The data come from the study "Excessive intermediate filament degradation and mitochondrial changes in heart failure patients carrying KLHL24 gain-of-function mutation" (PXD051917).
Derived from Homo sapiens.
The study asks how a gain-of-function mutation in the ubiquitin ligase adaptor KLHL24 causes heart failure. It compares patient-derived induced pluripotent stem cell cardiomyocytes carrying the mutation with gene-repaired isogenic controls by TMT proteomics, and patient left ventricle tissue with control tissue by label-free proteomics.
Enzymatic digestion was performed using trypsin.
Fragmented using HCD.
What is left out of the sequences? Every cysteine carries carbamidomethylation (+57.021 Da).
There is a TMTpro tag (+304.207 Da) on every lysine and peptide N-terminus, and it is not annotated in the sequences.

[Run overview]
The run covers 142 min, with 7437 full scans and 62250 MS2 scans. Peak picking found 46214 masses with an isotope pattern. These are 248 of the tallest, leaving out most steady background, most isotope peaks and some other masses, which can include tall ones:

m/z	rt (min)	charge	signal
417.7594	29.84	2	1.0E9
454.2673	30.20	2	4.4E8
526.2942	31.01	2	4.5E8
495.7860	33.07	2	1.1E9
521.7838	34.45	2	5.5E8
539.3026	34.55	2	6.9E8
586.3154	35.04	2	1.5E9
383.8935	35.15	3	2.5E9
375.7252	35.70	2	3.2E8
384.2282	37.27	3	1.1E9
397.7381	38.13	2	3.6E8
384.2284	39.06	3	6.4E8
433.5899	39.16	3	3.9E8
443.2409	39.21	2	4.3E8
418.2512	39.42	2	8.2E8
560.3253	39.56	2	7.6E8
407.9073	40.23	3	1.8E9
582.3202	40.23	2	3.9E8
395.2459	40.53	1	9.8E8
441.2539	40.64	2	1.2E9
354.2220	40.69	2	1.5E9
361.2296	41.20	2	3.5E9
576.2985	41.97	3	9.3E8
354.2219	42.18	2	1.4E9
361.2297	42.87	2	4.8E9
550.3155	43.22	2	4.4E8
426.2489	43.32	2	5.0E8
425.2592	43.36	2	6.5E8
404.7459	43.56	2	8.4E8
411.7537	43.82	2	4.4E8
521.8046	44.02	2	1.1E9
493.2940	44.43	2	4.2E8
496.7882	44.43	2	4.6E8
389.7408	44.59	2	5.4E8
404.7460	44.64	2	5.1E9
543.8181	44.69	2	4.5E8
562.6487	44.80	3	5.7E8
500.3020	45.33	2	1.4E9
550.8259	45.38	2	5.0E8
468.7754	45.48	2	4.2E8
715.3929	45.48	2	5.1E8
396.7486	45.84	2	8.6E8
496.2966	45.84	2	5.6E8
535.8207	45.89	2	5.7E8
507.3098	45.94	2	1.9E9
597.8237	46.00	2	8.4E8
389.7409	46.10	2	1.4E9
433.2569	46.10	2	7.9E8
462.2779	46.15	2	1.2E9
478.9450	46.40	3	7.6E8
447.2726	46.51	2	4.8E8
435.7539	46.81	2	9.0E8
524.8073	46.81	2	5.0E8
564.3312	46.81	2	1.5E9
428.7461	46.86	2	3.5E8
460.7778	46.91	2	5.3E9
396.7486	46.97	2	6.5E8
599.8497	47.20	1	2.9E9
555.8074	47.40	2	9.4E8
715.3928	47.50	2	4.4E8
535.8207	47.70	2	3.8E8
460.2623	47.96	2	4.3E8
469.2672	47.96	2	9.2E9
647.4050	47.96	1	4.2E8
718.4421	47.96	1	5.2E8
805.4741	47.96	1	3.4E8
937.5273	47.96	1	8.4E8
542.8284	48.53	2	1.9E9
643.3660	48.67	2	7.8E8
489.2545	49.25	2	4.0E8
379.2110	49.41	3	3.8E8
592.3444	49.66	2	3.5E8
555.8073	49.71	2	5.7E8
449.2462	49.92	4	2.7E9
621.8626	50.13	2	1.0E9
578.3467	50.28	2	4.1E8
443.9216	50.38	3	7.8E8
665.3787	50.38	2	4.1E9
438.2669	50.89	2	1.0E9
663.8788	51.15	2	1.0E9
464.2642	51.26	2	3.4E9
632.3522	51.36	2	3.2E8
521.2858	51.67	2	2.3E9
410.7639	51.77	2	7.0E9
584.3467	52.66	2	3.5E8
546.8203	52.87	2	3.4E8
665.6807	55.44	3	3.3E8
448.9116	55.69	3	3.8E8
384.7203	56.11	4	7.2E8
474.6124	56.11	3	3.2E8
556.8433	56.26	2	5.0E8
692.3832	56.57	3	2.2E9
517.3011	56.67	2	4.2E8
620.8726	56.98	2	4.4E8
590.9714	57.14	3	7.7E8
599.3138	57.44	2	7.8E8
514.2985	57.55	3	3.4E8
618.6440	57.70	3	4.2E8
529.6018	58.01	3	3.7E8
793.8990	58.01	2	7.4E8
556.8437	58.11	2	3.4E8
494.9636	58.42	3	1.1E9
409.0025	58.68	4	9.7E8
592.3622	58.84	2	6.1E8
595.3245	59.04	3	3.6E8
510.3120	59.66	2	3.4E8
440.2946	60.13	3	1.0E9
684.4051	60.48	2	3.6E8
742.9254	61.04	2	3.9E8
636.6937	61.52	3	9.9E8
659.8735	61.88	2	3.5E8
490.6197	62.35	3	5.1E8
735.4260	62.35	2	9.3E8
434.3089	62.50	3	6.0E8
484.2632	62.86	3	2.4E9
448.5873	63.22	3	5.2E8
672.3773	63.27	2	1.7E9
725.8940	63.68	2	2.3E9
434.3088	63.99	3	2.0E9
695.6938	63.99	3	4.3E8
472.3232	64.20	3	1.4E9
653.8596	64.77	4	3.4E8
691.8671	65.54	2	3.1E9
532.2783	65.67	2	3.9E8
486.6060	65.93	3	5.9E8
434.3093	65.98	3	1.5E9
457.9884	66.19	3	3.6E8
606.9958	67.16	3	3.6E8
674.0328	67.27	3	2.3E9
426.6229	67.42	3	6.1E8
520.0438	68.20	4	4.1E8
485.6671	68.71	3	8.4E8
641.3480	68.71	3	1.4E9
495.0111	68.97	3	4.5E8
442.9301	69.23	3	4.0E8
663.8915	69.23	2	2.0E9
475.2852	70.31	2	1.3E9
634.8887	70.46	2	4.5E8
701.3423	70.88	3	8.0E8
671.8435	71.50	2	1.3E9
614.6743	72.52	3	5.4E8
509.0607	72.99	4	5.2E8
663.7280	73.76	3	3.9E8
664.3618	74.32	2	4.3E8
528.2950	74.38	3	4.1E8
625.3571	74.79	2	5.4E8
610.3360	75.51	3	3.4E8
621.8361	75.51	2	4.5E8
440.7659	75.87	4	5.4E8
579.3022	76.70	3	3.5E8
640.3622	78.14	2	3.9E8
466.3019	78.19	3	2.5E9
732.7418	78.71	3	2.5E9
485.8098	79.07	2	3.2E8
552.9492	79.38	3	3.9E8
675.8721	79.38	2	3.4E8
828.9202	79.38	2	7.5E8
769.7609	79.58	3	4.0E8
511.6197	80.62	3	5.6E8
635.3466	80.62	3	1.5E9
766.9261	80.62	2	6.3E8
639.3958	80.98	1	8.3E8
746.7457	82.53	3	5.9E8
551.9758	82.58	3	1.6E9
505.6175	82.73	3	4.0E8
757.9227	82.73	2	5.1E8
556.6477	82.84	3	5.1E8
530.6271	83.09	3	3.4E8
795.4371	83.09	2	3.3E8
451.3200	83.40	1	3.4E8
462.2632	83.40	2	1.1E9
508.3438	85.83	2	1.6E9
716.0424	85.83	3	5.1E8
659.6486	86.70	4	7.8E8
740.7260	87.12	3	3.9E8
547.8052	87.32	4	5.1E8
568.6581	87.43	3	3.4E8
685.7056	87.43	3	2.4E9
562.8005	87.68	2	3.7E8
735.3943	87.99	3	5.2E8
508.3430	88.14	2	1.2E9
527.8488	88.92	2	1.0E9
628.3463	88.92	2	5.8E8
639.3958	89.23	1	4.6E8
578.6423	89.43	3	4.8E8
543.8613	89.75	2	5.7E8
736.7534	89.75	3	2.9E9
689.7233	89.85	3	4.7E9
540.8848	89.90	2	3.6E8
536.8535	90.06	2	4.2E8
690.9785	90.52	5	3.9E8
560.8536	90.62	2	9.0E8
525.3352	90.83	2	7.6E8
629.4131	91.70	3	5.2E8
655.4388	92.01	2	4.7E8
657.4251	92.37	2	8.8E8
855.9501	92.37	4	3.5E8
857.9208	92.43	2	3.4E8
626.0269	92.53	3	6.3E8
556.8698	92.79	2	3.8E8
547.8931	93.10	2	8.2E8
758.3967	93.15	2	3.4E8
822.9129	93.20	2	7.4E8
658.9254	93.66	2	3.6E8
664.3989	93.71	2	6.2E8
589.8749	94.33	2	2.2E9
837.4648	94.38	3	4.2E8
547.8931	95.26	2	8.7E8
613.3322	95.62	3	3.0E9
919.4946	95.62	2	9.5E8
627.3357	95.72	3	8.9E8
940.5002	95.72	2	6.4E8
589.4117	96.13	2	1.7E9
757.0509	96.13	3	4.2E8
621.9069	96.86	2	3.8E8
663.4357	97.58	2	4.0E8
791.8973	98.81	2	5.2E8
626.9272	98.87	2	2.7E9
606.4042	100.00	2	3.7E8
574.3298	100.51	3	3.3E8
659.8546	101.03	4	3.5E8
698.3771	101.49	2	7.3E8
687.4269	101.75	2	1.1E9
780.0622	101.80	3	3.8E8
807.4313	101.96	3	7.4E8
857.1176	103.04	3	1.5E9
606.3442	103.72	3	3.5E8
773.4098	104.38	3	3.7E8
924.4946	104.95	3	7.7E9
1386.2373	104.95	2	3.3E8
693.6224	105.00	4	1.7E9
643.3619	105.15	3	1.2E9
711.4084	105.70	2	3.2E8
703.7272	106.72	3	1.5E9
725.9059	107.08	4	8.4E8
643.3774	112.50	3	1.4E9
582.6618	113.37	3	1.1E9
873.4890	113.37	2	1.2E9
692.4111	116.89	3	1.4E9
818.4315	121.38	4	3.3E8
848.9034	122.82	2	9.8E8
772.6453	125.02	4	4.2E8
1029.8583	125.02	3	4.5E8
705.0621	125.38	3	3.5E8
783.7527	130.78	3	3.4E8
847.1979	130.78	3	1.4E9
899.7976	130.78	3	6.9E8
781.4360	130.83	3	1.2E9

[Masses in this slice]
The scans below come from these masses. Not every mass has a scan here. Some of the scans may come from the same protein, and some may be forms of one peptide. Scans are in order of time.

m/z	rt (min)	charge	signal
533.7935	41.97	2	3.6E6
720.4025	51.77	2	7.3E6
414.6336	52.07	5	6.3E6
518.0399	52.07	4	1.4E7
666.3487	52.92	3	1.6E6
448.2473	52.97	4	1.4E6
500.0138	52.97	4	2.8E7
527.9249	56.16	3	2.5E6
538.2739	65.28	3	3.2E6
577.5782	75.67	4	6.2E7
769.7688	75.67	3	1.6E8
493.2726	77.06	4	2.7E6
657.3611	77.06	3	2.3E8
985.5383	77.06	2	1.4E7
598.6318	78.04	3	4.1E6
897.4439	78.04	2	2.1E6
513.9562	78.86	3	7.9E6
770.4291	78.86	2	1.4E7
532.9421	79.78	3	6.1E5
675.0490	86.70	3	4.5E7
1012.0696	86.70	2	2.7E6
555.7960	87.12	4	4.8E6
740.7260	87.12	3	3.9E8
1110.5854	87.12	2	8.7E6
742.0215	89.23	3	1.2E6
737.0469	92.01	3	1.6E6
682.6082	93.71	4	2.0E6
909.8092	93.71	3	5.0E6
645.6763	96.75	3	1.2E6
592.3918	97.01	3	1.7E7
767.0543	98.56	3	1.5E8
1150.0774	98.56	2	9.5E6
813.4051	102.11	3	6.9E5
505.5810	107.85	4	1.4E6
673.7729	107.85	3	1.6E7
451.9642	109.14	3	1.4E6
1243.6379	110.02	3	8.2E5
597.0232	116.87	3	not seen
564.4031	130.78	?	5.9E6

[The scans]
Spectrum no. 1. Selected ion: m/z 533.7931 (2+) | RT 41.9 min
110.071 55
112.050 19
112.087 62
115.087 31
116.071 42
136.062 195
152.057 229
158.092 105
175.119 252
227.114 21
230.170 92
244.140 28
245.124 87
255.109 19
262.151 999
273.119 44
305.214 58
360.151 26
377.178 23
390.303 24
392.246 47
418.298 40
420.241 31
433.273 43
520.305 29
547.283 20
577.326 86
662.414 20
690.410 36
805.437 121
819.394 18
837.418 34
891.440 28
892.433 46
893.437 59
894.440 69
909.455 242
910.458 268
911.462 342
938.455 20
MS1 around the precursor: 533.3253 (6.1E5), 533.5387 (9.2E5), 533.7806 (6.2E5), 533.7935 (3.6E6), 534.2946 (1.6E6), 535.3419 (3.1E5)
Fragment ions:
175.12  y1 +R
262.15  y2 +S
377.18  y3 +D
547.28  y5 +GL
392.25  b1 +S
520.31  b2 +Q
577.33  b3 +G
690.41  b4 +L
805.44  b5 +D
158.09  y1-NH3
244.14  y2-H2O
245.12  y2-NH3
360.15  y3-NH3
662.41  a4
112.09  Imm-R-NH3
305.21  whole tag
Peptide matches:
- SQGLDSR (99%)
Protein: Cytoskeleton-associated protein 4 (CKAP4, Q07065)

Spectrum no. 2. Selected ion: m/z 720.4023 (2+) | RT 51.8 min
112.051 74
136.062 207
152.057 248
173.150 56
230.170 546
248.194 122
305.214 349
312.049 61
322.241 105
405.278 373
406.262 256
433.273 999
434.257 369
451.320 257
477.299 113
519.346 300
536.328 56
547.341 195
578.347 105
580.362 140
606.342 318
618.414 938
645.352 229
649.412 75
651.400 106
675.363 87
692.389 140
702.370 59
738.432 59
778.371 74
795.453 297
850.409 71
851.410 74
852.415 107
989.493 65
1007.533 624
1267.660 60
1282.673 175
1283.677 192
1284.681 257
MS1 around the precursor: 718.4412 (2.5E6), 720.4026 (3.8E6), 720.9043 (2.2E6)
Fragment ions:
451.32  y1 +K
580.36  y2 +E
651.40  y3 +A
738.43  y4 +S
795.45  y5 +G
1007.53  y7 +PD
433.27  b1 +Q
645.35  b3 +PD
702.37  b4 +G
989.49  b7 +SAE
405.28  a1
305.21  whole tag
Peptide matches:
- QPDGSAEK (99%)
Protein: Nuclease EXOG, mitochondrial (EXOG, Q9Y2C4)

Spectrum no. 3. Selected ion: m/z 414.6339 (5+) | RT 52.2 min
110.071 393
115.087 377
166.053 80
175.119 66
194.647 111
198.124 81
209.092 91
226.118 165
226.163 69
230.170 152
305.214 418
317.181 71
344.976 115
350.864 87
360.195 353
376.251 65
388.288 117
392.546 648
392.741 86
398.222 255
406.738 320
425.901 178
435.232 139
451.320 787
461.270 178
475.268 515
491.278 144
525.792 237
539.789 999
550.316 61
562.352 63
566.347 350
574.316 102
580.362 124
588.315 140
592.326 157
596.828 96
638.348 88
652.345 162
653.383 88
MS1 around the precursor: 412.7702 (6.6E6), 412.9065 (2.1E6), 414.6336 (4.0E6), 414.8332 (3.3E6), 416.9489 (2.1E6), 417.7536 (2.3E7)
Fragment ions:
451.32  y1 +K
226.16  y1 2+
566.35  y2 +D
653.38  y3 +S
406.74  b4 2+
475.27  b5 2+ +H
317.18  b5 3+
539.79  b6 2+ +E
360.20  b6 3+
588.32  b7 2+ +P
392.55  b7 3+
652.35  b8 2+ +Q
435.23  b8 3+
398.22  b4-NH3 2+
198.12  int(PQ-CO)
226.12  int(PQ)
110.07  Imm-H
305.21  whole tag
Peptide matches:
- DRVHHEPQLSDK (99%)
Protein: Calumenin (CALU, O43852)

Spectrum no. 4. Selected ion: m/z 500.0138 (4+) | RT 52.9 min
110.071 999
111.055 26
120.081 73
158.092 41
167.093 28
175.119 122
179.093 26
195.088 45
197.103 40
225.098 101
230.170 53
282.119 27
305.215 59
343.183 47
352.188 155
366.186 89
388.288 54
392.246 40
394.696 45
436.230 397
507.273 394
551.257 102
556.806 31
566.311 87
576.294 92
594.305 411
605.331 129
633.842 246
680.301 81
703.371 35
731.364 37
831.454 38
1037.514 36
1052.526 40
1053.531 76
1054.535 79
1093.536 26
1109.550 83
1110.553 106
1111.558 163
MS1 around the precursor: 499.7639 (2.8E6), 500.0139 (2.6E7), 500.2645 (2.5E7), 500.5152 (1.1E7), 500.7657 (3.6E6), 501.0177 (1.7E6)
Fragment ions:
175.12  y1 +R
436.23  y4 +GGF
551.26  y5 +D
680.30  y6 +E
556.81  y7 2+ +K
605.33  y8 2+ +P
633.84  y9 2+ +G
392.25  b1 +S
507.27  b2 +D
594.31  b3 +S
731.36  b4 +H
366.19  b4 2+
394.70  b5 2+ +G
158.09  y1-NH3
576.29  b3-H2O
566.31  a3
703.37  a4
167.09  int(HG-CO)
195.09  int(HG)
197.10  int(SH-CO)
225.10  int(SH)
282.12  int(SHG)
831.45  int(PKEDG)
110.07  Imm-H
120.08  Imm-F
305.22  whole tag
Peptide matches:
- SDSHGPKEDGGFR (99%)
Protein: Cytoskeleton-associated protein 4 (CKAP4, Q07065)

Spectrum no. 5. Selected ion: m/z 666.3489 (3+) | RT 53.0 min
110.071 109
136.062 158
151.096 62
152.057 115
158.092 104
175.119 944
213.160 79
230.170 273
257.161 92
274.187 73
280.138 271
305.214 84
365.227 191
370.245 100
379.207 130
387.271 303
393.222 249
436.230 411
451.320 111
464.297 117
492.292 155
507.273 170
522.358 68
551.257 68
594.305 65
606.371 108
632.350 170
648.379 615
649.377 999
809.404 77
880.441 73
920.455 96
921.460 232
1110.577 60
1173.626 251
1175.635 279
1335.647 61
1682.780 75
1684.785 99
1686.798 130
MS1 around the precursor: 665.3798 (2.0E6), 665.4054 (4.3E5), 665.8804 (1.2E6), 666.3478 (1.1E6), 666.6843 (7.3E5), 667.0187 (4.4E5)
Same neutral mass as scan 4, in a different charge state and at about the same time. Shared peaks include that scan's b2, b3, y1, y4 and y5.
Fragment ions:
175.12  y1 +R
379.21  y3 +GF
436.23  y4 +G
551.26  y5 +D
507.27  b2 +SD
594.31  b3 +S
158.09  y1-NH3
110.07  Imm-H
305.21  whole tag
Peptide matches:
- SDSHGPKEDGGFR (99%)
Protein: Cytoskeleton-associated protein 4 (CKAP4, Q07065)

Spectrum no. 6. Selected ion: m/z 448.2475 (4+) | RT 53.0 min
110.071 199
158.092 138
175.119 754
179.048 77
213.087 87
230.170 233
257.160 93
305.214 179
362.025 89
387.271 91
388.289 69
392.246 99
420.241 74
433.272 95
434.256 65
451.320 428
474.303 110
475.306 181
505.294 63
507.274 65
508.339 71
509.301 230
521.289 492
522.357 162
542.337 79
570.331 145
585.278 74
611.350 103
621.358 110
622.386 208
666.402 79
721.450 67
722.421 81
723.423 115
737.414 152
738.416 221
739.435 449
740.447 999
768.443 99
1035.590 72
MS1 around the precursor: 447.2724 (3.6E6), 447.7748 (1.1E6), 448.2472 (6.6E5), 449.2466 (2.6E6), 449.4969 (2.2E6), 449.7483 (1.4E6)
Fragment ions:
451.32  y1 +K
522.36  y2 +A
433.27  b2 +GA
570.33  b3 +H
585.28  b10 2+
542.34  a3
110.07  Imm-H
305.21  whole tag
Peptide matches:
- GAHPSGGADDVAK (90%)
Protein: Cytoskeleton-associated protein 4 (CKAP4, Q07065)

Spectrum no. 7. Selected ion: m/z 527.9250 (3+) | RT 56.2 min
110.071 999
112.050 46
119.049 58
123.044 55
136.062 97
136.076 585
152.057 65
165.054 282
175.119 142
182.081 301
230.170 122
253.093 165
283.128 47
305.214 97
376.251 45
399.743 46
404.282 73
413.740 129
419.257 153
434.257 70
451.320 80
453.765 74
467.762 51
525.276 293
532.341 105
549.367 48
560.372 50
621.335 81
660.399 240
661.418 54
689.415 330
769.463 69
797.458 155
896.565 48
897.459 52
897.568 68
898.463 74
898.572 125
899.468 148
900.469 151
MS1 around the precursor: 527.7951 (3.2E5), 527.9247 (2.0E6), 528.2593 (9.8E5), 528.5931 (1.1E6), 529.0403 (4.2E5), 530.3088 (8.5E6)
Fragment ions:
182.08  y1 +Y
283.13  y2 +T
419.26  b1 +N
532.34  b2 +L
660.40  b3 +Q
797.46  b4 +H
467.76  b5 2+ +H
525.28  b6 2+ +D
769.46  a4
253.09  int(HD)
110.07  Imm-H
136.08  Imm-Y
305.21  whole tag
Peptide matches:
- NLQHHDYSTY (99%)
Protein: Isoform 2 of NADH dehydrogenase [ubiquinone] flavoprotein 3, mitochondrial (NDUFV3, P56181-2) (or a close relative)

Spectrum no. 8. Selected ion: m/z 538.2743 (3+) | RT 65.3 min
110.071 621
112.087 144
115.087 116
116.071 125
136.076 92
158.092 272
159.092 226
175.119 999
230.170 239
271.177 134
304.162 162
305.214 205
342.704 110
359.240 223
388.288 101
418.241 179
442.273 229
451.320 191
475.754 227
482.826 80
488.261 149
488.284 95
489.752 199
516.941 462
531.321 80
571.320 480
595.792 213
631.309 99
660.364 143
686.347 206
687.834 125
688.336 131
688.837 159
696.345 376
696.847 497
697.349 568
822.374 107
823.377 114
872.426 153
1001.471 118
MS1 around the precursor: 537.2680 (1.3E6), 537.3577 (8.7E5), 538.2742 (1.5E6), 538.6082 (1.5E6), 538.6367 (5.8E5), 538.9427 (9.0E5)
Fragment ions:
175.12  y1 +R
359.24  y3 +AL
488.28  y4 +E
489.75  b5 2+
158.09  y1-NH3
271.18  y2-NH3
571.32  y5-CH4SO
686.35  y6-CH4SO
872.43  y7-CH4SO
1001.47  y8-CH4SO
531.32  b2-NH3
660.36  b3-NH3
516.94  prec-CH4SO 3+
112.09  Imm-R-NH3
159.09  Imm-W
305.21  whole tag
Peptide matches:
- SREWDM(+15.99)EALR (90%)
Protein: Cytoskeleton-associated protein 4 (CKAP4, Q07065)

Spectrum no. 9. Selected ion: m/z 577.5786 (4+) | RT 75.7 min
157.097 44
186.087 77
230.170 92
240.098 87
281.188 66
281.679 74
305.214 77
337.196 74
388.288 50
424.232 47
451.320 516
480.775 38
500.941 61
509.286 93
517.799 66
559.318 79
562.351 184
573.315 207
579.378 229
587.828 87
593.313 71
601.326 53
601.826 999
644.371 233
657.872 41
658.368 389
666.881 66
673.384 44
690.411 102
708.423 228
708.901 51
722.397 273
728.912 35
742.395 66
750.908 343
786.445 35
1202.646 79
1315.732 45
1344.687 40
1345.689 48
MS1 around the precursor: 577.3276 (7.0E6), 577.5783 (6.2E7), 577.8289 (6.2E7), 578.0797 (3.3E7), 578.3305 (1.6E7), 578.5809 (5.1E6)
Fragment ions:
451.32  y1 +K
579.38  y2 +Q
708.42  y3 +E
424.23  b4 2+
480.78  b5 2+ +L
509.29  b6 2+ +G
573.32  b7 2+ +Q
1202.65  b8 +G
601.83  b8 2+
1315.73  b9 +L
658.37  b9 2+
722.40  b10 2+ +Q
750.91  b11 2+ +G
562.35  y2-NH3
281.68  y2-NH3 2+
690.41  y3-H2O
786.45  y12-H2O 2+
593.31  b8-NH3 2+
742.40  b11-NH3 2+
157.10  int(GV)
186.09  int(GQ)
305.21  whole tag
Peptide matches:
- QREELGQGLQGVEQK (99%)
Protein: Cytoskeleton-associated protein 4 (CKAP4, Q07065)

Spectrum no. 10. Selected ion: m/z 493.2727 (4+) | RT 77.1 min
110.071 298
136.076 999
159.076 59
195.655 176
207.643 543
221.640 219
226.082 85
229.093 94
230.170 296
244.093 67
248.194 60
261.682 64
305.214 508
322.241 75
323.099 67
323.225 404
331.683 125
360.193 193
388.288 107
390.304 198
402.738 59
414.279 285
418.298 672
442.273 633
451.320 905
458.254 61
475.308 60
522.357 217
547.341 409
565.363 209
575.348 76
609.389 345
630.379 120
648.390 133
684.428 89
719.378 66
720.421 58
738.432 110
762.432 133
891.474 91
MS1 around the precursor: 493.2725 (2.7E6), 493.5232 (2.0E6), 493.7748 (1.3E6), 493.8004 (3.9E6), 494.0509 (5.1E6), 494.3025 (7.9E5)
Fragment ions:
451.32  y1 +K
522.36  y2 +A
261.68  y2 2+
609.39  y3 +S
738.43  y4 +E
418.30  b1 +I
547.34  b2 +E
648.39  b3 +T
762.43  b4 +N
891.47  b5 +E
720.42  y4-H2O
630.38  b3-H2O
390.30  a1
305.21  whole tag
Peptide matches:
- IETNENNLESAK (99%)
Protein: Cytoskeleton-associated protein 4 (CKAP4, Q07065)

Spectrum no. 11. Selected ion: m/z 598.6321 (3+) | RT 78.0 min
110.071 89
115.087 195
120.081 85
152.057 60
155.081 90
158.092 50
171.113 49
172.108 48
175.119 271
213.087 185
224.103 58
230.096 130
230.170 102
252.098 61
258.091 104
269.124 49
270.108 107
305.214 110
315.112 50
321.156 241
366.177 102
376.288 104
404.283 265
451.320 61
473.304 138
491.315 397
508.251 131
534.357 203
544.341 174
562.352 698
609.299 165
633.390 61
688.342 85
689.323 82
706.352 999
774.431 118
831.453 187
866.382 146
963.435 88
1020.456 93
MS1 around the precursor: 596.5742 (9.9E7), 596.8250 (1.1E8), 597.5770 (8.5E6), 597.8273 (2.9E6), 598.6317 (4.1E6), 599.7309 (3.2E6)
Fragment ions:
175.12  y1 +R
508.25  y4 +GFE
609.30  y5 +T
706.35  y6 +P
866.38  y7 +C
963.44  y8 +P
1020.46  y9 +G
404.28  b1 +V
491.32  b2 +S
562.35  b3 +A
774.43  b5 +PD
831.45  b6 +G
158.09  y1-NH3
688.34  y6-H2O
689.32  y6-NH3
473.30  b2-H2O
544.34  b3-H2O
376.29  a1
534.36  a3
155.08  int(GP)
213.09  int(PD)
230.10  int(PC-CO)
258.09  int(PC)
270.11  int(PDG)
315.11  int(GPC)
120.08  Imm-F
305.21  whole tag
Peptide matches:
- VSAPDGPCPTGFER (99%)
Protein: Latent-transforming growth factor beta-binding protein 4 (LTBP4, Q8N2S1)

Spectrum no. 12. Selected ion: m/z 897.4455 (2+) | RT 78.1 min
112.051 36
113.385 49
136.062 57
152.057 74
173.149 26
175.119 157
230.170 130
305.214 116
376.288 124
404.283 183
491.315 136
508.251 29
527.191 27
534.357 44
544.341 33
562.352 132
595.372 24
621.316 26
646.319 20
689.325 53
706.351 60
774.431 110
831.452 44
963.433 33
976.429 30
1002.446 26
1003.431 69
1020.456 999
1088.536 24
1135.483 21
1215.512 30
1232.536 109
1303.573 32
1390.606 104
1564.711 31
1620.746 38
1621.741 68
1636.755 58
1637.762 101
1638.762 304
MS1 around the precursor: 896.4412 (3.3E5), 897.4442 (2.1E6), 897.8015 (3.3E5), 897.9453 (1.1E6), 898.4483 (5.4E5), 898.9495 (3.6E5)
The same neutral mass as scan 11, at another charge and at about the same time. Shared peaks include scan 11's b3, b5, b6, y1, y4, y6, y8 and y9.
Fragment ions:
175.12  y1 +R
508.25  y4 +GFE
706.35  y6 +PT
963.43  y8 +PC
1020.46  y9 +G
1135.48  y10 +D
1232.54  y11 +P
1303.57  y12 +A
1390.61  y13 +S
404.28  b1 +V
491.32  b2 +S
562.35  b3 +A
774.43  b5 +PD
831.45  b6 +G
1088.54  b8 +PC
689.33  y6-NH3
1002.45  y9-H2O
1003.43  y9-NH3
1215.51  y11-NH3
544.34  b3-H2O
376.29  a1
534.36  a3
527.19  int(PDGPC)
305.21  whole tag
Peptide matches:
- VSAPDGPCPTGFER (99%)
Protein: Latent-transforming growth factor beta-binding protein 4 (LTBP4, Q8N2S1)

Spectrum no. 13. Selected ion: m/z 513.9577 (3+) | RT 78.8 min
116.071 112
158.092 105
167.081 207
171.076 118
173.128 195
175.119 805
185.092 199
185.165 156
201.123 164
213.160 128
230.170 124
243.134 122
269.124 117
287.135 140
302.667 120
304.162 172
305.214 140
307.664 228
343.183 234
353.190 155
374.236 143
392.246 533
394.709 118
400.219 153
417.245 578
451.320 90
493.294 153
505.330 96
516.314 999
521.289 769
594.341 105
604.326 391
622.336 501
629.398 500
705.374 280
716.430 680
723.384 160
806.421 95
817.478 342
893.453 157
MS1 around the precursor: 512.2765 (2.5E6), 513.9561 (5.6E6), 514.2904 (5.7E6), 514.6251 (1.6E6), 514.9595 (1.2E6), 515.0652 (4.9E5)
Fragment ions:
175.12  y1 +R
304.16  y2 +E
417.25  y3 +L
516.31  y4 +V
629.40  y5 +L
716.43  y6 +S
817.48  y7 +T
392.25  b1 +S
521.29  b2 +E
622.34  b3 +T
723.38  b4 +T
158.09  y1-NH3
287.14  y2-NH3
400.22  y3-NH3
604.33  b3-H2O
705.37  b4-H2O
806.42  b5-H2O
893.45  b6-H2O
493.29  a2
594.34  a3
173.13  int(SL-CO)
185.17  int(LV-CO)
201.12  int(SL)
213.16  int(LV)
243.13  int(LE)
305.21  whole tag
Peptide matches:
- SETTTSLVLER (99%)
Protein: Single-stranded DNA-binding protein, mitochondrial (SSBP1, Q04837)

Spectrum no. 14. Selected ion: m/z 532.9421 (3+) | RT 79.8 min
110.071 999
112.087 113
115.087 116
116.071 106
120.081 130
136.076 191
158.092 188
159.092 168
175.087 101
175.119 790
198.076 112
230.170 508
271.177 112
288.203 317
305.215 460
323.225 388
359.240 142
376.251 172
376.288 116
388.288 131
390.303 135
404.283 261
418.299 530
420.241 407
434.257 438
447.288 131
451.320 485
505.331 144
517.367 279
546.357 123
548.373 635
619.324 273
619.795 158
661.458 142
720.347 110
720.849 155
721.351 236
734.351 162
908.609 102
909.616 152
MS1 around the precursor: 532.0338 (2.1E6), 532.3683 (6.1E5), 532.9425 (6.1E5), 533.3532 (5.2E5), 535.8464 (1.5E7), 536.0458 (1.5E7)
Fragment ions:
175.12  y1 +R
288.20  y2 +L
359.24  y3 +A
619.32  y5 +ME
734.35  y6 +D
619.80  b7 2+
158.09  y1-NH3
271.18  y2-NH3
112.09  Imm-R-NH3
159.09  Imm-W
305.22  whole tag
Peptide matches:
- SREWDMEALR (99%)
Protein: Cytoskeleton-associated protein 4 (CKAP4, Q07065)

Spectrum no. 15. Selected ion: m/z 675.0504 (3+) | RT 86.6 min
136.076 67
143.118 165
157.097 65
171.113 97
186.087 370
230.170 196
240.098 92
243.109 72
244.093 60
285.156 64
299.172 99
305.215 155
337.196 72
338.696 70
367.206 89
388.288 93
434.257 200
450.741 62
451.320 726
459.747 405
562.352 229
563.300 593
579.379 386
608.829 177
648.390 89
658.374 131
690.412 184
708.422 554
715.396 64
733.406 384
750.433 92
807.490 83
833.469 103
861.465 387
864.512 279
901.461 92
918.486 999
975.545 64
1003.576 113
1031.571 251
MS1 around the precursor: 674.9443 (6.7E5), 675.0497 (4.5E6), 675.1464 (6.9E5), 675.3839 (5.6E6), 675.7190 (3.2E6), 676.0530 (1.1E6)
Relative to scan 9, this peptide measures about 284.16 Da lighter. Shared peaks include scan 9's y1, y2 and y3. Shifted by that mass: scan 9's b8 to 918.49 (b6 here), b9 to 1031.57 (b7 here).
Fragment ions:
451.32  y1 +K
579.38  y2 +Q
708.42  y3 +E
807.49  y4 +V
864.51  y5 +G
434.26  b1 +E
563.30  b2 +E
733.41  b4 +LG
861.47  b5 +Q
918.49  b6 +G
1031.57  b7 +L
562.35  y2-NH3
690.41  y3-H2O
975.55  y6-NH3
658.37  b3-H2O
715.40  b4-H2O
901.46  b6-NH3
648.39  a3
833.47  a5
1003.58  a7
143.12  int(LG-CO)
157.10  int(GV)
171.11  int(LG)
186.09  int(GQ)
243.11  int(GQG)
285.16  int(QGV)
299.17  int(LGQ)
305.22  whole tag
Peptide matches:
- EELGQGLQGVEQK (99%)
Protein: Cytoskeleton-associated protein 4 (CKAP4, Q07065)

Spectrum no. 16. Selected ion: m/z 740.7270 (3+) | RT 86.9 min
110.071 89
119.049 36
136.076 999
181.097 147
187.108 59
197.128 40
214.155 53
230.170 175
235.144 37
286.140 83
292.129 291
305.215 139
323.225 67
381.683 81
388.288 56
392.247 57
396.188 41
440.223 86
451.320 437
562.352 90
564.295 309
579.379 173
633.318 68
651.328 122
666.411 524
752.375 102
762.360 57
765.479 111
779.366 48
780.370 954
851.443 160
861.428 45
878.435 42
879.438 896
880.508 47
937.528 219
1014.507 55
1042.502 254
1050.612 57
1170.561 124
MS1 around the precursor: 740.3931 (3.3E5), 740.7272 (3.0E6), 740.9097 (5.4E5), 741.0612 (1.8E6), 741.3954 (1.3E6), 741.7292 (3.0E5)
Fragment ions:
451.32  y1 +K
579.38  y2 +Q
666.41  y3 +S
765.48  y4 +V
880.51  y5 +D
937.53  y6 +G
1050.61  y7 +L
392.25  b1 +S
564.30  b3 +GD
651.33  b4 +S
780.37  b5 +E
879.44  b6 +V
1042.50  b7 +Y
1170.56  b8 +Q
562.35  y2-NH3
633.32  b4-H2O
762.36  b5-H2O
861.43  b6-H2O
752.38  a5
851.44  a6
1014.51  a7
187.11  int(VS)
286.14  int(LGD)
292.13  int(YQ)
136.08  Imm-Y
305.22  whole tag
Peptide matches:
- SGDSEVYQLGDVSQK (99%)
Protein: Single-stranded DNA-binding protein, mitochondrial (SSBP1, Q04837)

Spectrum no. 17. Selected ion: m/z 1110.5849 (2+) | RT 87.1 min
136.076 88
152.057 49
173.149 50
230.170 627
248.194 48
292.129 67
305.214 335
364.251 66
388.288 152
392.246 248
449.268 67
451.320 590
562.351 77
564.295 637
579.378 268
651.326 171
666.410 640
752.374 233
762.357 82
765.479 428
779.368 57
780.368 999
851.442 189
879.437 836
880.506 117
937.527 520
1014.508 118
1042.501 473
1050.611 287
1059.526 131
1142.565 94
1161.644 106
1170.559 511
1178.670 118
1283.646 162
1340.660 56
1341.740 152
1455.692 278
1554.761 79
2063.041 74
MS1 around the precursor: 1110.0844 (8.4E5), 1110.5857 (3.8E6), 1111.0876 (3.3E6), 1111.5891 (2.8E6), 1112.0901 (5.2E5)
The same neutral mass as scan 16, in a different charge state and at about the same time. Recurring here: scan 16's b8, y1, y2, y3, y4, y5, y6 and y7.
Fragment ions:
451.32  y1 +K
579.38  y2 +Q
666.41  y3 +S
765.48  y4 +V
880.51  y5 +D
937.53  y6 +G
1050.61  y7 +L
1178.67  y8 +Q
1341.74  y9 +Y
392.25  b1 +S
449.27  b2 +G
564.30  b3 +D
651.33  b4 +S
780.37  b5 +E
879.44  b6 +V
1042.50  b7 +Y
1170.56  b8 +Q
1283.65  b9 +L
1340.66  b10 +G
1455.69  b11 +D
1554.76  b12 +V
562.35  y2-NH3
1161.64  y8-NH3
762.36  b5-H2O
364.25  a1
752.37  a5
851.44  a6
1014.51  a7
1142.57  a8
292.13  int(YQ)
136.08  Imm-Y
305.21  whole tag
Peptide matches:
- SGDSEVYQLGDVSQK (99%)
Protein: Single-stranded DNA-binding protein, mitochondrial (SSBP1, Q04837)

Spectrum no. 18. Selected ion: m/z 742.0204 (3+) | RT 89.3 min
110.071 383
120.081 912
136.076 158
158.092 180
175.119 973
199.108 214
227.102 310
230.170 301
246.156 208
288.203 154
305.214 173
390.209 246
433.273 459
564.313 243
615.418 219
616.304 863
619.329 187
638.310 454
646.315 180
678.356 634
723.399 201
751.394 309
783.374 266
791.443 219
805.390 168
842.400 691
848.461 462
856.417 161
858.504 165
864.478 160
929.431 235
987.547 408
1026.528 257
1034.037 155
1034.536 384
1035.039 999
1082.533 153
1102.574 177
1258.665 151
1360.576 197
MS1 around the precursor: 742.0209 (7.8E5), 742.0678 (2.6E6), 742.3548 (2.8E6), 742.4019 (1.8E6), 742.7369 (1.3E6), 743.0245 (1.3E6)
Fragment ions:
175.12  y1 +R
246.16  y2 +A
646.32  y6
783.37  y7 +H
1360.58  y12
638.31  b2 +DW(+31.99)
751.39  b3 +I
864.48  b4 +L
158.09  y1-NH3
723.40  a3
110.07  Imm-H
136.08  Imm-Y
305.21  whole tag
Peptide matches:
- DW(+31.99)ILPSDYDHAEAEAR (40%)
- something else (60%)
Protein: Calumenin (CALU, O43852), if the peptide is right

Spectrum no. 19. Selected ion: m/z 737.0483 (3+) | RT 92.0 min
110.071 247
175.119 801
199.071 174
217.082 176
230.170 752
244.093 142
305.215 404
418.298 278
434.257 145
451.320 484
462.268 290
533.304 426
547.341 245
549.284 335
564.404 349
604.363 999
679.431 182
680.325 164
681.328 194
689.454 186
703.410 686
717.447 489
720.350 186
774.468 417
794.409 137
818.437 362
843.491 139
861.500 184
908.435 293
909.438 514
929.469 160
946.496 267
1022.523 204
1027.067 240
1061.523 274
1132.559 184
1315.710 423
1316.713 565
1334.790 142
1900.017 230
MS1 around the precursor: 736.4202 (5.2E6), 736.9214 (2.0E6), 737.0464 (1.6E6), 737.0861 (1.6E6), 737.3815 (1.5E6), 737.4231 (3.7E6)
Fragment ions:
175.12  y1 +R
462.27  y4 +STV
533.30  y5 +A
703.41  y7 +GL
818.44  y8 +D
946.50  y9 +Q
1061.52  y10 +D
1132.56  y11 +A
418.30  b1 +L
547.34  b2 +E
604.36  b3 +G
717.45  b4 +L
774.47  b5 +G
861.50  b6 +S
929.47  y9-NH3
843.49  b6-H2O
689.45  a4
199.07  int(SE-H2O)
217.08  int(SE)
244.09  int(DQ)
305.22  whole tag
Peptide matches:
- LEGLGSSEADQDGLASTVR (99%)
Protein: Cytoskeleton-associated protein 4 (CKAP4, Q07065)

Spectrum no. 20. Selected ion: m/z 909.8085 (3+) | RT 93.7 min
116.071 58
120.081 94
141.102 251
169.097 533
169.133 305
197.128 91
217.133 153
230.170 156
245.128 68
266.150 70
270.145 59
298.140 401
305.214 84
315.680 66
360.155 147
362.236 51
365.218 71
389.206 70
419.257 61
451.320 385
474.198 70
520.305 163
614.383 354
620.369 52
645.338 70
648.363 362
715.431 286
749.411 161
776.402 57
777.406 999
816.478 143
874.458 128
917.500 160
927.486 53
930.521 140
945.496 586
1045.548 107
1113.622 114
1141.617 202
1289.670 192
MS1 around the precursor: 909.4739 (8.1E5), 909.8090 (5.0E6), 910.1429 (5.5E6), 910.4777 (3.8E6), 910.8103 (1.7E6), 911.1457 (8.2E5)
Fragment ions:
451.32  y1 +K
614.38  y2 +Y
715.43  y3 +T
816.48  y4 +T
930.52  y5 +N
1045.55  y6 +D
1289.67  y8 +PF
645.34  y8 2+
927.49  y14 2+
362.24  b1 +G
419.26  b2 +G
520.31  b3 +T
648.36  b4 +Q
777.41  b5 +E
874.46  b6 +P
945.50  b7 +A
1141.62  b9 +PV
620.37  a4
749.41  a5
917.50  a7
1113.62  a9
141.10  int(PA-CO)
169.10  int(PA)
169.13  int(PV-CO)
197.13  int(PV)
217.13  int(PF-CO)
245.13  int(PF)
266.15  int(PAP)
298.14  int(EPA)
360.16  int(PFD)
365.22  int(PAPV)
474.20  int(PFDN)
120.08  Imm-F
305.21  whole tag
Peptide matches:
- GGTQEPAPVPAEPFDNTTYK (99%)
Protein: Isoform 2 of NADH dehydrogenase [ubiquinone] flavoprotein 3, mitochondrial (NDUFV3, P56181-2)

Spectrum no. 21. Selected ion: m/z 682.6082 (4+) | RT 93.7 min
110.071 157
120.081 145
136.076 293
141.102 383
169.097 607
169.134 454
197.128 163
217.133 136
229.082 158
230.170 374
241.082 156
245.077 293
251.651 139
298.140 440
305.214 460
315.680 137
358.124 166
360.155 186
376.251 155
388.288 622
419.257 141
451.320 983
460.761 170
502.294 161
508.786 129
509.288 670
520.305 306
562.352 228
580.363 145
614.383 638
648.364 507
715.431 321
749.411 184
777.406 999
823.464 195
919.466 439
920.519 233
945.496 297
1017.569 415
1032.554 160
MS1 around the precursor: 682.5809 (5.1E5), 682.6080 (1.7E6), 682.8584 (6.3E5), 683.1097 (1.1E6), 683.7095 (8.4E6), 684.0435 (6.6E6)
The same neutral mass as scan 20, at another charge and at about the same time. The peaks in common include scan 20's b2, b3, b4, b5, b7, y1, y2 and y3.
Fragment ions:
451.32  y1 +K
614.38  y2 +Y
715.43  y3 +T
419.26  b2 +GG
520.31  b3 +T
648.36  b4 +Q
777.41  b5 +E
945.50  b7 +PA
502.29  b3-H2O
749.41  a5
298.14  int(EPA)
360.16  int(PFD)
120.08  Imm-F
136.08  Imm-Y
305.21  whole tag
Peptide matches:
- GGTQEPAPVPAEPFDNTTYK (90%)
Protein: Isoform 2 of NADH dehydrogenase [ubiquinone] flavoprotein 3, mitochondrial (NDUFV3, P56181-2)

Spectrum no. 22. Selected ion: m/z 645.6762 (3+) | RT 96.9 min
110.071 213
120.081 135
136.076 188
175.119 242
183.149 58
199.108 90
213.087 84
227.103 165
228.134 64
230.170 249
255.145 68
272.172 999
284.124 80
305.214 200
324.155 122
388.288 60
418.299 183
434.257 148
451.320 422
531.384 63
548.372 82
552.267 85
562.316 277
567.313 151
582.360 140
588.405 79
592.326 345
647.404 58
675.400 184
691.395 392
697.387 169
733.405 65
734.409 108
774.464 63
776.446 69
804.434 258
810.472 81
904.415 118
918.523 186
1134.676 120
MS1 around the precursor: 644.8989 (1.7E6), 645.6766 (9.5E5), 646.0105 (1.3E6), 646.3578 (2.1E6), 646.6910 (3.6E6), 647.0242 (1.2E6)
Fragment ions:
175.12  y1 +R
272.17  y2 +P
904.42  y8
592.33  b3 +TGE
691.40  b4 +V
918.52  b6 +LN
255.15  y2-NH3
284.12  int(PDA)
136.08  Imm-Y
305.21  whole tag
Peptide matches:
- TGEVLNIPDAYADPR (90%)
Protein: cAMP and cAMP-inhibited cGMP 3',5'-cyclic phosphodiesterase 10A (PDE10A, Q9Y233)

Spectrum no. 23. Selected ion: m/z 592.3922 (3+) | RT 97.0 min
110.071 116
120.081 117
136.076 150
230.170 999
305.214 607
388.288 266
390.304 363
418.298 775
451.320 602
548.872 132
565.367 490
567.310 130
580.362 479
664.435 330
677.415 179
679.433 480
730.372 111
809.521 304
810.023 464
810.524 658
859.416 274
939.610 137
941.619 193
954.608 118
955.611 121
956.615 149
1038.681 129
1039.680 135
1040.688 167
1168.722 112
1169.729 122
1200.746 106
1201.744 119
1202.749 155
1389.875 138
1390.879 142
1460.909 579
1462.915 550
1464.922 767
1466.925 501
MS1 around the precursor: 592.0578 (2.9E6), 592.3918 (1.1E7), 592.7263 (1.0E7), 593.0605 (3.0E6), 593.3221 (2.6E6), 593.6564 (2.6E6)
Fragment ions:
451.32  y1 +K
580.36  y2 +E
679.43  y3 +V
418.30  b1 +L
565.37  b2 +F
664.44  b3 +V
548.87  b4 2+ +K
390.30  a1
120.08  Imm-F
305.21  whole tag
Peptide matches:
- LFVKVEK (99%)
Protein: Cytoskeleton-associated protein 4 (CKAP4, Q07065)

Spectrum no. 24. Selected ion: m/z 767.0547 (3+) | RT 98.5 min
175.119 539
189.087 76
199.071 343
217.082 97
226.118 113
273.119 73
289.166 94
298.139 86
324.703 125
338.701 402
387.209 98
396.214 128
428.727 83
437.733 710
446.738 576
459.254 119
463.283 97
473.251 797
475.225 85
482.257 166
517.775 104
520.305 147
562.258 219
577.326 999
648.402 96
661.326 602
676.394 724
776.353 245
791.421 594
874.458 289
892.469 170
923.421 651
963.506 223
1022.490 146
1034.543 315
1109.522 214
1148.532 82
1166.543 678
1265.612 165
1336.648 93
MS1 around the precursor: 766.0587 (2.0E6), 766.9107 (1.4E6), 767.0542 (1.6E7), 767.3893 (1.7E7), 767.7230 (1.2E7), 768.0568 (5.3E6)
Fragment ions:
175.12  y1 +R
475.23  y4 +NAD
562.26  y5 +S
661.33  y6 +V
776.35  y7 +D
923.42  y8 +F
1022.49  y9 +V
1109.52  y10 +S
1166.54  y11 +G
1265.61  y12 +V
1336.65  y13 +A
463.28  b2 +GT
520.31  b3 +G
577.33  b4 +G
676.39  b5 +V
791.42  b6 +D
892.47  b7 +T
963.51  b8 +A
1034.54  b9 +A
273.12  y2-NH3
1148.53  y11-H2O
874.46  b7-H2O
648.40  a5
189.09  int(DT-CO)
199.07  int(DT-H2O)
217.08  int(DT)
Peptide matches:
- GTGGVDTAAVGSVFDVSNADR (99%)
Protein: Creatine kinase M-type (CKM, P06732)

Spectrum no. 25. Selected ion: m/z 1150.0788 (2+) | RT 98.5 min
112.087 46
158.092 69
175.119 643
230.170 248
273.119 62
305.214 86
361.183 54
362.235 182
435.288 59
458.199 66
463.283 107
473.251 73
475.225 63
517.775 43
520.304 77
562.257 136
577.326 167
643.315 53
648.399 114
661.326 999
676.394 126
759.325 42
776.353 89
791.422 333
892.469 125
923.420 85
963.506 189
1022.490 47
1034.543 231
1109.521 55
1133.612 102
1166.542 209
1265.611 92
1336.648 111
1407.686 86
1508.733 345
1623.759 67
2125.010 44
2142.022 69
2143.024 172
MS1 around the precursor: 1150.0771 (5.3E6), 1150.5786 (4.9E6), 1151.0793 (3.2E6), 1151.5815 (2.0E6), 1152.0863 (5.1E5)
Same neutral mass as scan 24, in a different charge state and at about the same time. Recurring here: that scan's y6, y7, y8, y9, y10, y11, y12 and y13.
Fragment ions:
175.12  y1 +R
361.18  y3 +AD
475.23  y4 +N
562.26  y5 +S
661.33  y6 +V
776.35  y7 +D
923.42  y8 +F
1022.49  y9 +V
1109.52  y10 +S
1166.54  y11 +G
1265.61  y12 +V
1336.65  y13 +A
1407.69  y14 +A
1508.73  y15 +T
1623.76  y16 +D
362.24  b1 +G
463.28  b2 +T
520.30  b3 +G
577.33  b4 +G
676.39  b5 +V
791.42  b6 +D
892.47  b7 +T
963.51  b8 +A
1034.54  b9 +A
1133.61  b10 +V
158.09  y1-NH3
273.12  y2-NH3
458.20  y4-NH3
643.32  y6-H2O
759.33  y7-NH3
435.29  a2
648.40  a5
112.09  Imm-R-NH3
305.21  whole tag
Peptide matches:
- GTGGVDTAAVGSVFDVSNADR (99%)
Protein: Creatine kinase M-type (CKM, P06732)

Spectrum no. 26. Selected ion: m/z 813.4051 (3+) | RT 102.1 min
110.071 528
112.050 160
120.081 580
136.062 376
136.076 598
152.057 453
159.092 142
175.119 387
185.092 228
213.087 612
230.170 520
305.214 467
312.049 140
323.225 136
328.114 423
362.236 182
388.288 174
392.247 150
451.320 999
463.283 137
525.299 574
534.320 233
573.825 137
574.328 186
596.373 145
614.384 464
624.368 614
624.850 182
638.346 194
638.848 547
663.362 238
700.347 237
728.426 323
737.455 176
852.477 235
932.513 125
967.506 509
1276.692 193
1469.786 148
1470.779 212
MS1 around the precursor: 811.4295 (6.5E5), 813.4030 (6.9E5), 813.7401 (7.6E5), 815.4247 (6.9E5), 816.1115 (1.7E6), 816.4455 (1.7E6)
Fragment ions:
451.32  y1 +K
614.38  y2 +Y
728.43  y3 +N
932.51  y5 +GF
362.24  b1 +G
525.30  b2 +Y
624.37  b3 +V
737.46  b4 +L
852.48  b5 +D
967.51  b6 +D
596.37  a3
185.09  int(DP-CO)
213.09  int(DP)
328.11  int(DDP)
120.08  Imm-F
136.08  Imm-Y
305.21  whole tag
Peptide matches:
- GYVLDDPDPDDGFNYK (99%)
Protein: Calumenin (CALU, O43852)

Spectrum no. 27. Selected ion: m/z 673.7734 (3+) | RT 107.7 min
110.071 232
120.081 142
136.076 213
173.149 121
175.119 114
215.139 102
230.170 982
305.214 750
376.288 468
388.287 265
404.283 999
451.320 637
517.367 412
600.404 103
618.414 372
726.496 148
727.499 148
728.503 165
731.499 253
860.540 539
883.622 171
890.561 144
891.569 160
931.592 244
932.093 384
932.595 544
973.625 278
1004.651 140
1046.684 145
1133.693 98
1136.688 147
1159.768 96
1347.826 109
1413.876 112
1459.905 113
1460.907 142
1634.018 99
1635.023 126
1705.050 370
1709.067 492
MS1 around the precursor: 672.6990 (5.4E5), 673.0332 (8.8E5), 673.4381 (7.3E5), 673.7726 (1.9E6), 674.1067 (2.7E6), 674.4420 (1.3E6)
Fragment ions:
451.32  y1 +K
883.62  y2 +K
1046.68  y3 +Y
1159.77  y4 +L
404.28  b1 +V
517.37  b2 +L
618.41  b3 +T
731.50  b4 +L
860.54  b5 +E
973.63  b6 +L
1136.69  b7 +Y
600.40  b3-H2O
376.29  a1
215.14  int(LT)
136.08  Imm-Y
305.21  whole tag
Peptide matches:
- VLTLELYKK (99%)
Protein: Creatine kinase M-type (CKM, P06732)

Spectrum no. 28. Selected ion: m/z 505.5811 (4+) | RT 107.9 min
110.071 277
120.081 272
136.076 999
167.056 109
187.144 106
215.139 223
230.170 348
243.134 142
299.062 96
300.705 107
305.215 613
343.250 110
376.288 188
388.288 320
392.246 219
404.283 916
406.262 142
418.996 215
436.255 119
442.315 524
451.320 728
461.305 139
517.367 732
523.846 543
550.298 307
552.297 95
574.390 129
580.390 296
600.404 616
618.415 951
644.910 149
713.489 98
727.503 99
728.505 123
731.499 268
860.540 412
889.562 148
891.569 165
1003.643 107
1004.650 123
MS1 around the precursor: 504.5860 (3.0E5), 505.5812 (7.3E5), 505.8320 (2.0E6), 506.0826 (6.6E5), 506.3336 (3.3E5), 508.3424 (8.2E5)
The same neutral mass as scan 27, in a different charge state and at about the same time. Shared peaks include that scan's b1, b2, b3, b4, b5 and y1.
Fragment ions:
451.32  y1 +K
442.32  y2 2+ +K
523.85  y3 2+ +Y
580.39  y4 2+ +L
644.91  y5 2+ +E
404.28  b1 +V
517.37  b2 +L
618.42  b3 +T
731.50  b4 +L
860.54  b5 +E
600.40  b3-H2O
713.49  b4-H2O
376.29  a1
187.14  int(LT-CO)
215.14  int(LT)
243.13  int(LE)
136.08  Imm-Y
305.22  whole tag
Peptide matches:
- VLTLELYKK (99%)
Protein: Creatine kinase M-type (CKM, P06732)

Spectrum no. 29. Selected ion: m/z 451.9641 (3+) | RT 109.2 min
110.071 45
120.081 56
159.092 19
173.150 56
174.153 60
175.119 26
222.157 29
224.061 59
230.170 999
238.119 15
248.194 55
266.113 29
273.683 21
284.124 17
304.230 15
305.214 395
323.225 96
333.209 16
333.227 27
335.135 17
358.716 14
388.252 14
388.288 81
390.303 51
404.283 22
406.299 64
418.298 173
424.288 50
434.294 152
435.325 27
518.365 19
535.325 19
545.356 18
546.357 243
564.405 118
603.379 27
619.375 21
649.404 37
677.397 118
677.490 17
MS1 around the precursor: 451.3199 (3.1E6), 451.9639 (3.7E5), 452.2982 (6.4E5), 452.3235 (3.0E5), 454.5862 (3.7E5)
Fragment ions:
564.41  y2 +LK
418.30  b1 +L
546.36  b3 +AG
434.29  y1-NH3
390.30  a1
518.37  a3
120.08  Imm-F
305.21  whole tag
Peptide matches:
- LAGPFLK (25%)
- something else (75%)
Protein: F-BAR and double SH3 domains protein 1 (FCHSD1, Q86WN1), if the peptide is right

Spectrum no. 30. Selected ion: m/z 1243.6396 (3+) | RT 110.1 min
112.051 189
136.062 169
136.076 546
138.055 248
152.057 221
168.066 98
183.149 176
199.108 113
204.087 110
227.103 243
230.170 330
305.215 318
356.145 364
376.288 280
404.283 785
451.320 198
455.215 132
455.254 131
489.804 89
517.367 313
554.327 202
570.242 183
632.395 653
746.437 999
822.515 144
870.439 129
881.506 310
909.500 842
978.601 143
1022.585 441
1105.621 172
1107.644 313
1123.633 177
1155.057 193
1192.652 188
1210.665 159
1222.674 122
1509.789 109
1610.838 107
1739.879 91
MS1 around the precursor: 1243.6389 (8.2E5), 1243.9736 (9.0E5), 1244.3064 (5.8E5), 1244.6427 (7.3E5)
Fragment ions:
451.32  y1 +K
822.52  y4 +SQR
978.60  y6 +GV
489.80  y6 2+
1107.64  y7 +E
554.33  y7 2+
1222.67  y8 +D
1509.79  y11 +SAE
1610.84  y12 +T
1739.88  y13 +E
870.44  y13 2+
1155.06  y18 2+
404.28  b1 +V
517.37  b2 +L
632.40  b3 +D
746.44  b4 +N
909.50  b5 +Y
1022.59  b6 +L
1123.63  b7 +T
1210.67  b8 +S
1105.62  b7-H2O
1192.65  b8-H2O
376.29  a1
881.51  a5
199.11  int(PE-CO)
227.10  int(PE)
356.15  int(PEE)
455.22  int(PEEV)
570.24  int(PEEVD)
136.08  Imm-Y
305.22  whole tag
Peptide matches:
- VLDNYLTSPLPEEVDETSAEDEGVSQRK (99%)
Protein: Chloride intracellular channel protein 1 (CLIC1, O00299)

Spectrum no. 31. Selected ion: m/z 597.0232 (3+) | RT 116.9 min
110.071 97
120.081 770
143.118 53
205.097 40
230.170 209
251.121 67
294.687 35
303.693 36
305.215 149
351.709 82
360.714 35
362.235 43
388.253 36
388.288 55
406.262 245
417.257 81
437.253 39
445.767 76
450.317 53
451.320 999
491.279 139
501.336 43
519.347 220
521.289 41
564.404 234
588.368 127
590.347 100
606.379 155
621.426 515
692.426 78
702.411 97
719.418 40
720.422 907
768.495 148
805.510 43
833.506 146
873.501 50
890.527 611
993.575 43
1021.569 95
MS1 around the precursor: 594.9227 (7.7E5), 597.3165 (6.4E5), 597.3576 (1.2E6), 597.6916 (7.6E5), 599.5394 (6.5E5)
Fragment ions:
451.32  y1 +K
519.35  b2 +LT
606.38  b3 +S
501.34  b2-H2O
588.37  b3-H2O
305.22  whole tag
Peptide matches:
- LTSRAARDYK (55%)
- TLSRAARDYK (10%)
- something else (35%)
Protein: F-BAR and double SH3 domains protein 1 (FCHSD1, Q86WN1), if the peptide is right

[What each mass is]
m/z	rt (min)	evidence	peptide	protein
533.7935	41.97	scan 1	SQGLDSR	CKAP4
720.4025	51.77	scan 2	QPDGSAEK	EXOG
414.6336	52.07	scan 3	DRVHHEPQLSDK	CALU
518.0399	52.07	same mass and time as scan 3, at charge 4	DRVHHEPQLSDK	CALU
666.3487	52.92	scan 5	SDSHGPKEDGGFR	CKAP4
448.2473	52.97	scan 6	GAHPSGGADDVAK	CKAP4
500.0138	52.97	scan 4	SDSHGPKEDGGFR	CKAP4
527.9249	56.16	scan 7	NLQHHDYSTY	NDUFV3 (or a close relative)
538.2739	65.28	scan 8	SREWDM(+15.99)EALR	CKAP4
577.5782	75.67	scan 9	QREELGQGLQGVEQK	CKAP4
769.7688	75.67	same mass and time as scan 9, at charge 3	QREELGQGLQGVEQK	CKAP4
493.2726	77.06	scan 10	IETNENNLESAK	CKAP4
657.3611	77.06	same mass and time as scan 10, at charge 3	IETNENNLESAK	CKAP4
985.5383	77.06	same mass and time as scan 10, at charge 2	IETNENNLESAK	CKAP4
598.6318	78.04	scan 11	VSAPDGPCPTGFER	LTBP4
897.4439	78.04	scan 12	VSAPDGPCPTGFER	LTBP4
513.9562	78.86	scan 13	SETTTSLVLER	SSBP1
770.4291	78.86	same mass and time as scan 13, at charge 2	SETTTSLVLER	SSBP1
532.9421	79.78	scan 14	SREWDMEALR	CKAP4
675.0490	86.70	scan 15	EELGQGLQGVEQK	CKAP4
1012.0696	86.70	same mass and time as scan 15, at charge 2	EELGQGLQGVEQK	CKAP4
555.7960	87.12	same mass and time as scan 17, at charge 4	SGDSEVYQLGDVSQK	SSBP1
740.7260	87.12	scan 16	SGDSEVYQLGDVSQK	SSBP1
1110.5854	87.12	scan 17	SGDSEVYQLGDVSQK	SSBP1
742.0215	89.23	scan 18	DW(+31.99)ILPSDYDHAEAEAR (only a guess)	CALU, if the peptide is right
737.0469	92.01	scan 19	LEGLGSSEADQDGLASTVR	CKAP4
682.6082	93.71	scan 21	GGTQEPAPVPAEPFDNTTYK	NDUFV3
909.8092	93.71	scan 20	GGTQEPAPVPAEPFDNTTYK	NDUFV3
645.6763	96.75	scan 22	TGEVLNIPDAYADPR	PDE10A
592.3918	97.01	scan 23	LFVKVEK	CKAP4
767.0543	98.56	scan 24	GTGGVDTAAVGSVFDVSNADR	CKM
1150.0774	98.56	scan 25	GTGGVDTAAVGSVFDVSNADR	CKM
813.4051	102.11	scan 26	GYVLDDPDPDDGFNYK	CALU
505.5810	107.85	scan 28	VLTLELYKK	CKM
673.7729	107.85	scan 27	VLTLELYKK	CKM
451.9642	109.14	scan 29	LAGPFLK (only a guess)	FCHSD1, if the peptide is right
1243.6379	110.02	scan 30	VLDNYLTSPLPEEVDETSAEDEGVSQRK	CLIC1
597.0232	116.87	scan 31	LTSRAARDYK (uncertain)	FCHSD1, if the peptide is right
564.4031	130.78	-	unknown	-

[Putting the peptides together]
- Scans 1, 4, 5, 6, 8, 9, 10, 14, 15, 19 and 23: 9 peptides of Cytoskeleton-associated protein 4 (CKAP4, Q07065). These scans cover residues 22-34, 147-161, 302-311, 382-394, 406-412, 455-473, 567-578 and 591-597 of its 602 residues.
- Scans 3 and 26: 2 peptides of Calumenin (CALU, O43852). These scans cover residues 26-37 and 135-150 of its 315 residues. Scan 18 may belong here too.
- Scans 7, 20 and 21: 2 peptides of Isoform 2 of NADH dehydrogenase [ubiquinone] flavoprotein 3, mitochondrial (NDUFV3, P56181-2). These scans cover residues 418-447 of its 473 residues. 1 of the peptides could also come from a close relative.
- Scans 13, 16 and 17: 2 peptides of Single-stranded DNA-binding protein, mitochondrial (SSBP1, Q04837). These scans cover residues 18-28 and 67-81 of its 148 residues.
- Scans 24, 25, 27 and 28: 2 peptides of Creatine kinase M-type (CKM, P06732). These scans cover residues 33-41 and 321-341 of its 381 residues.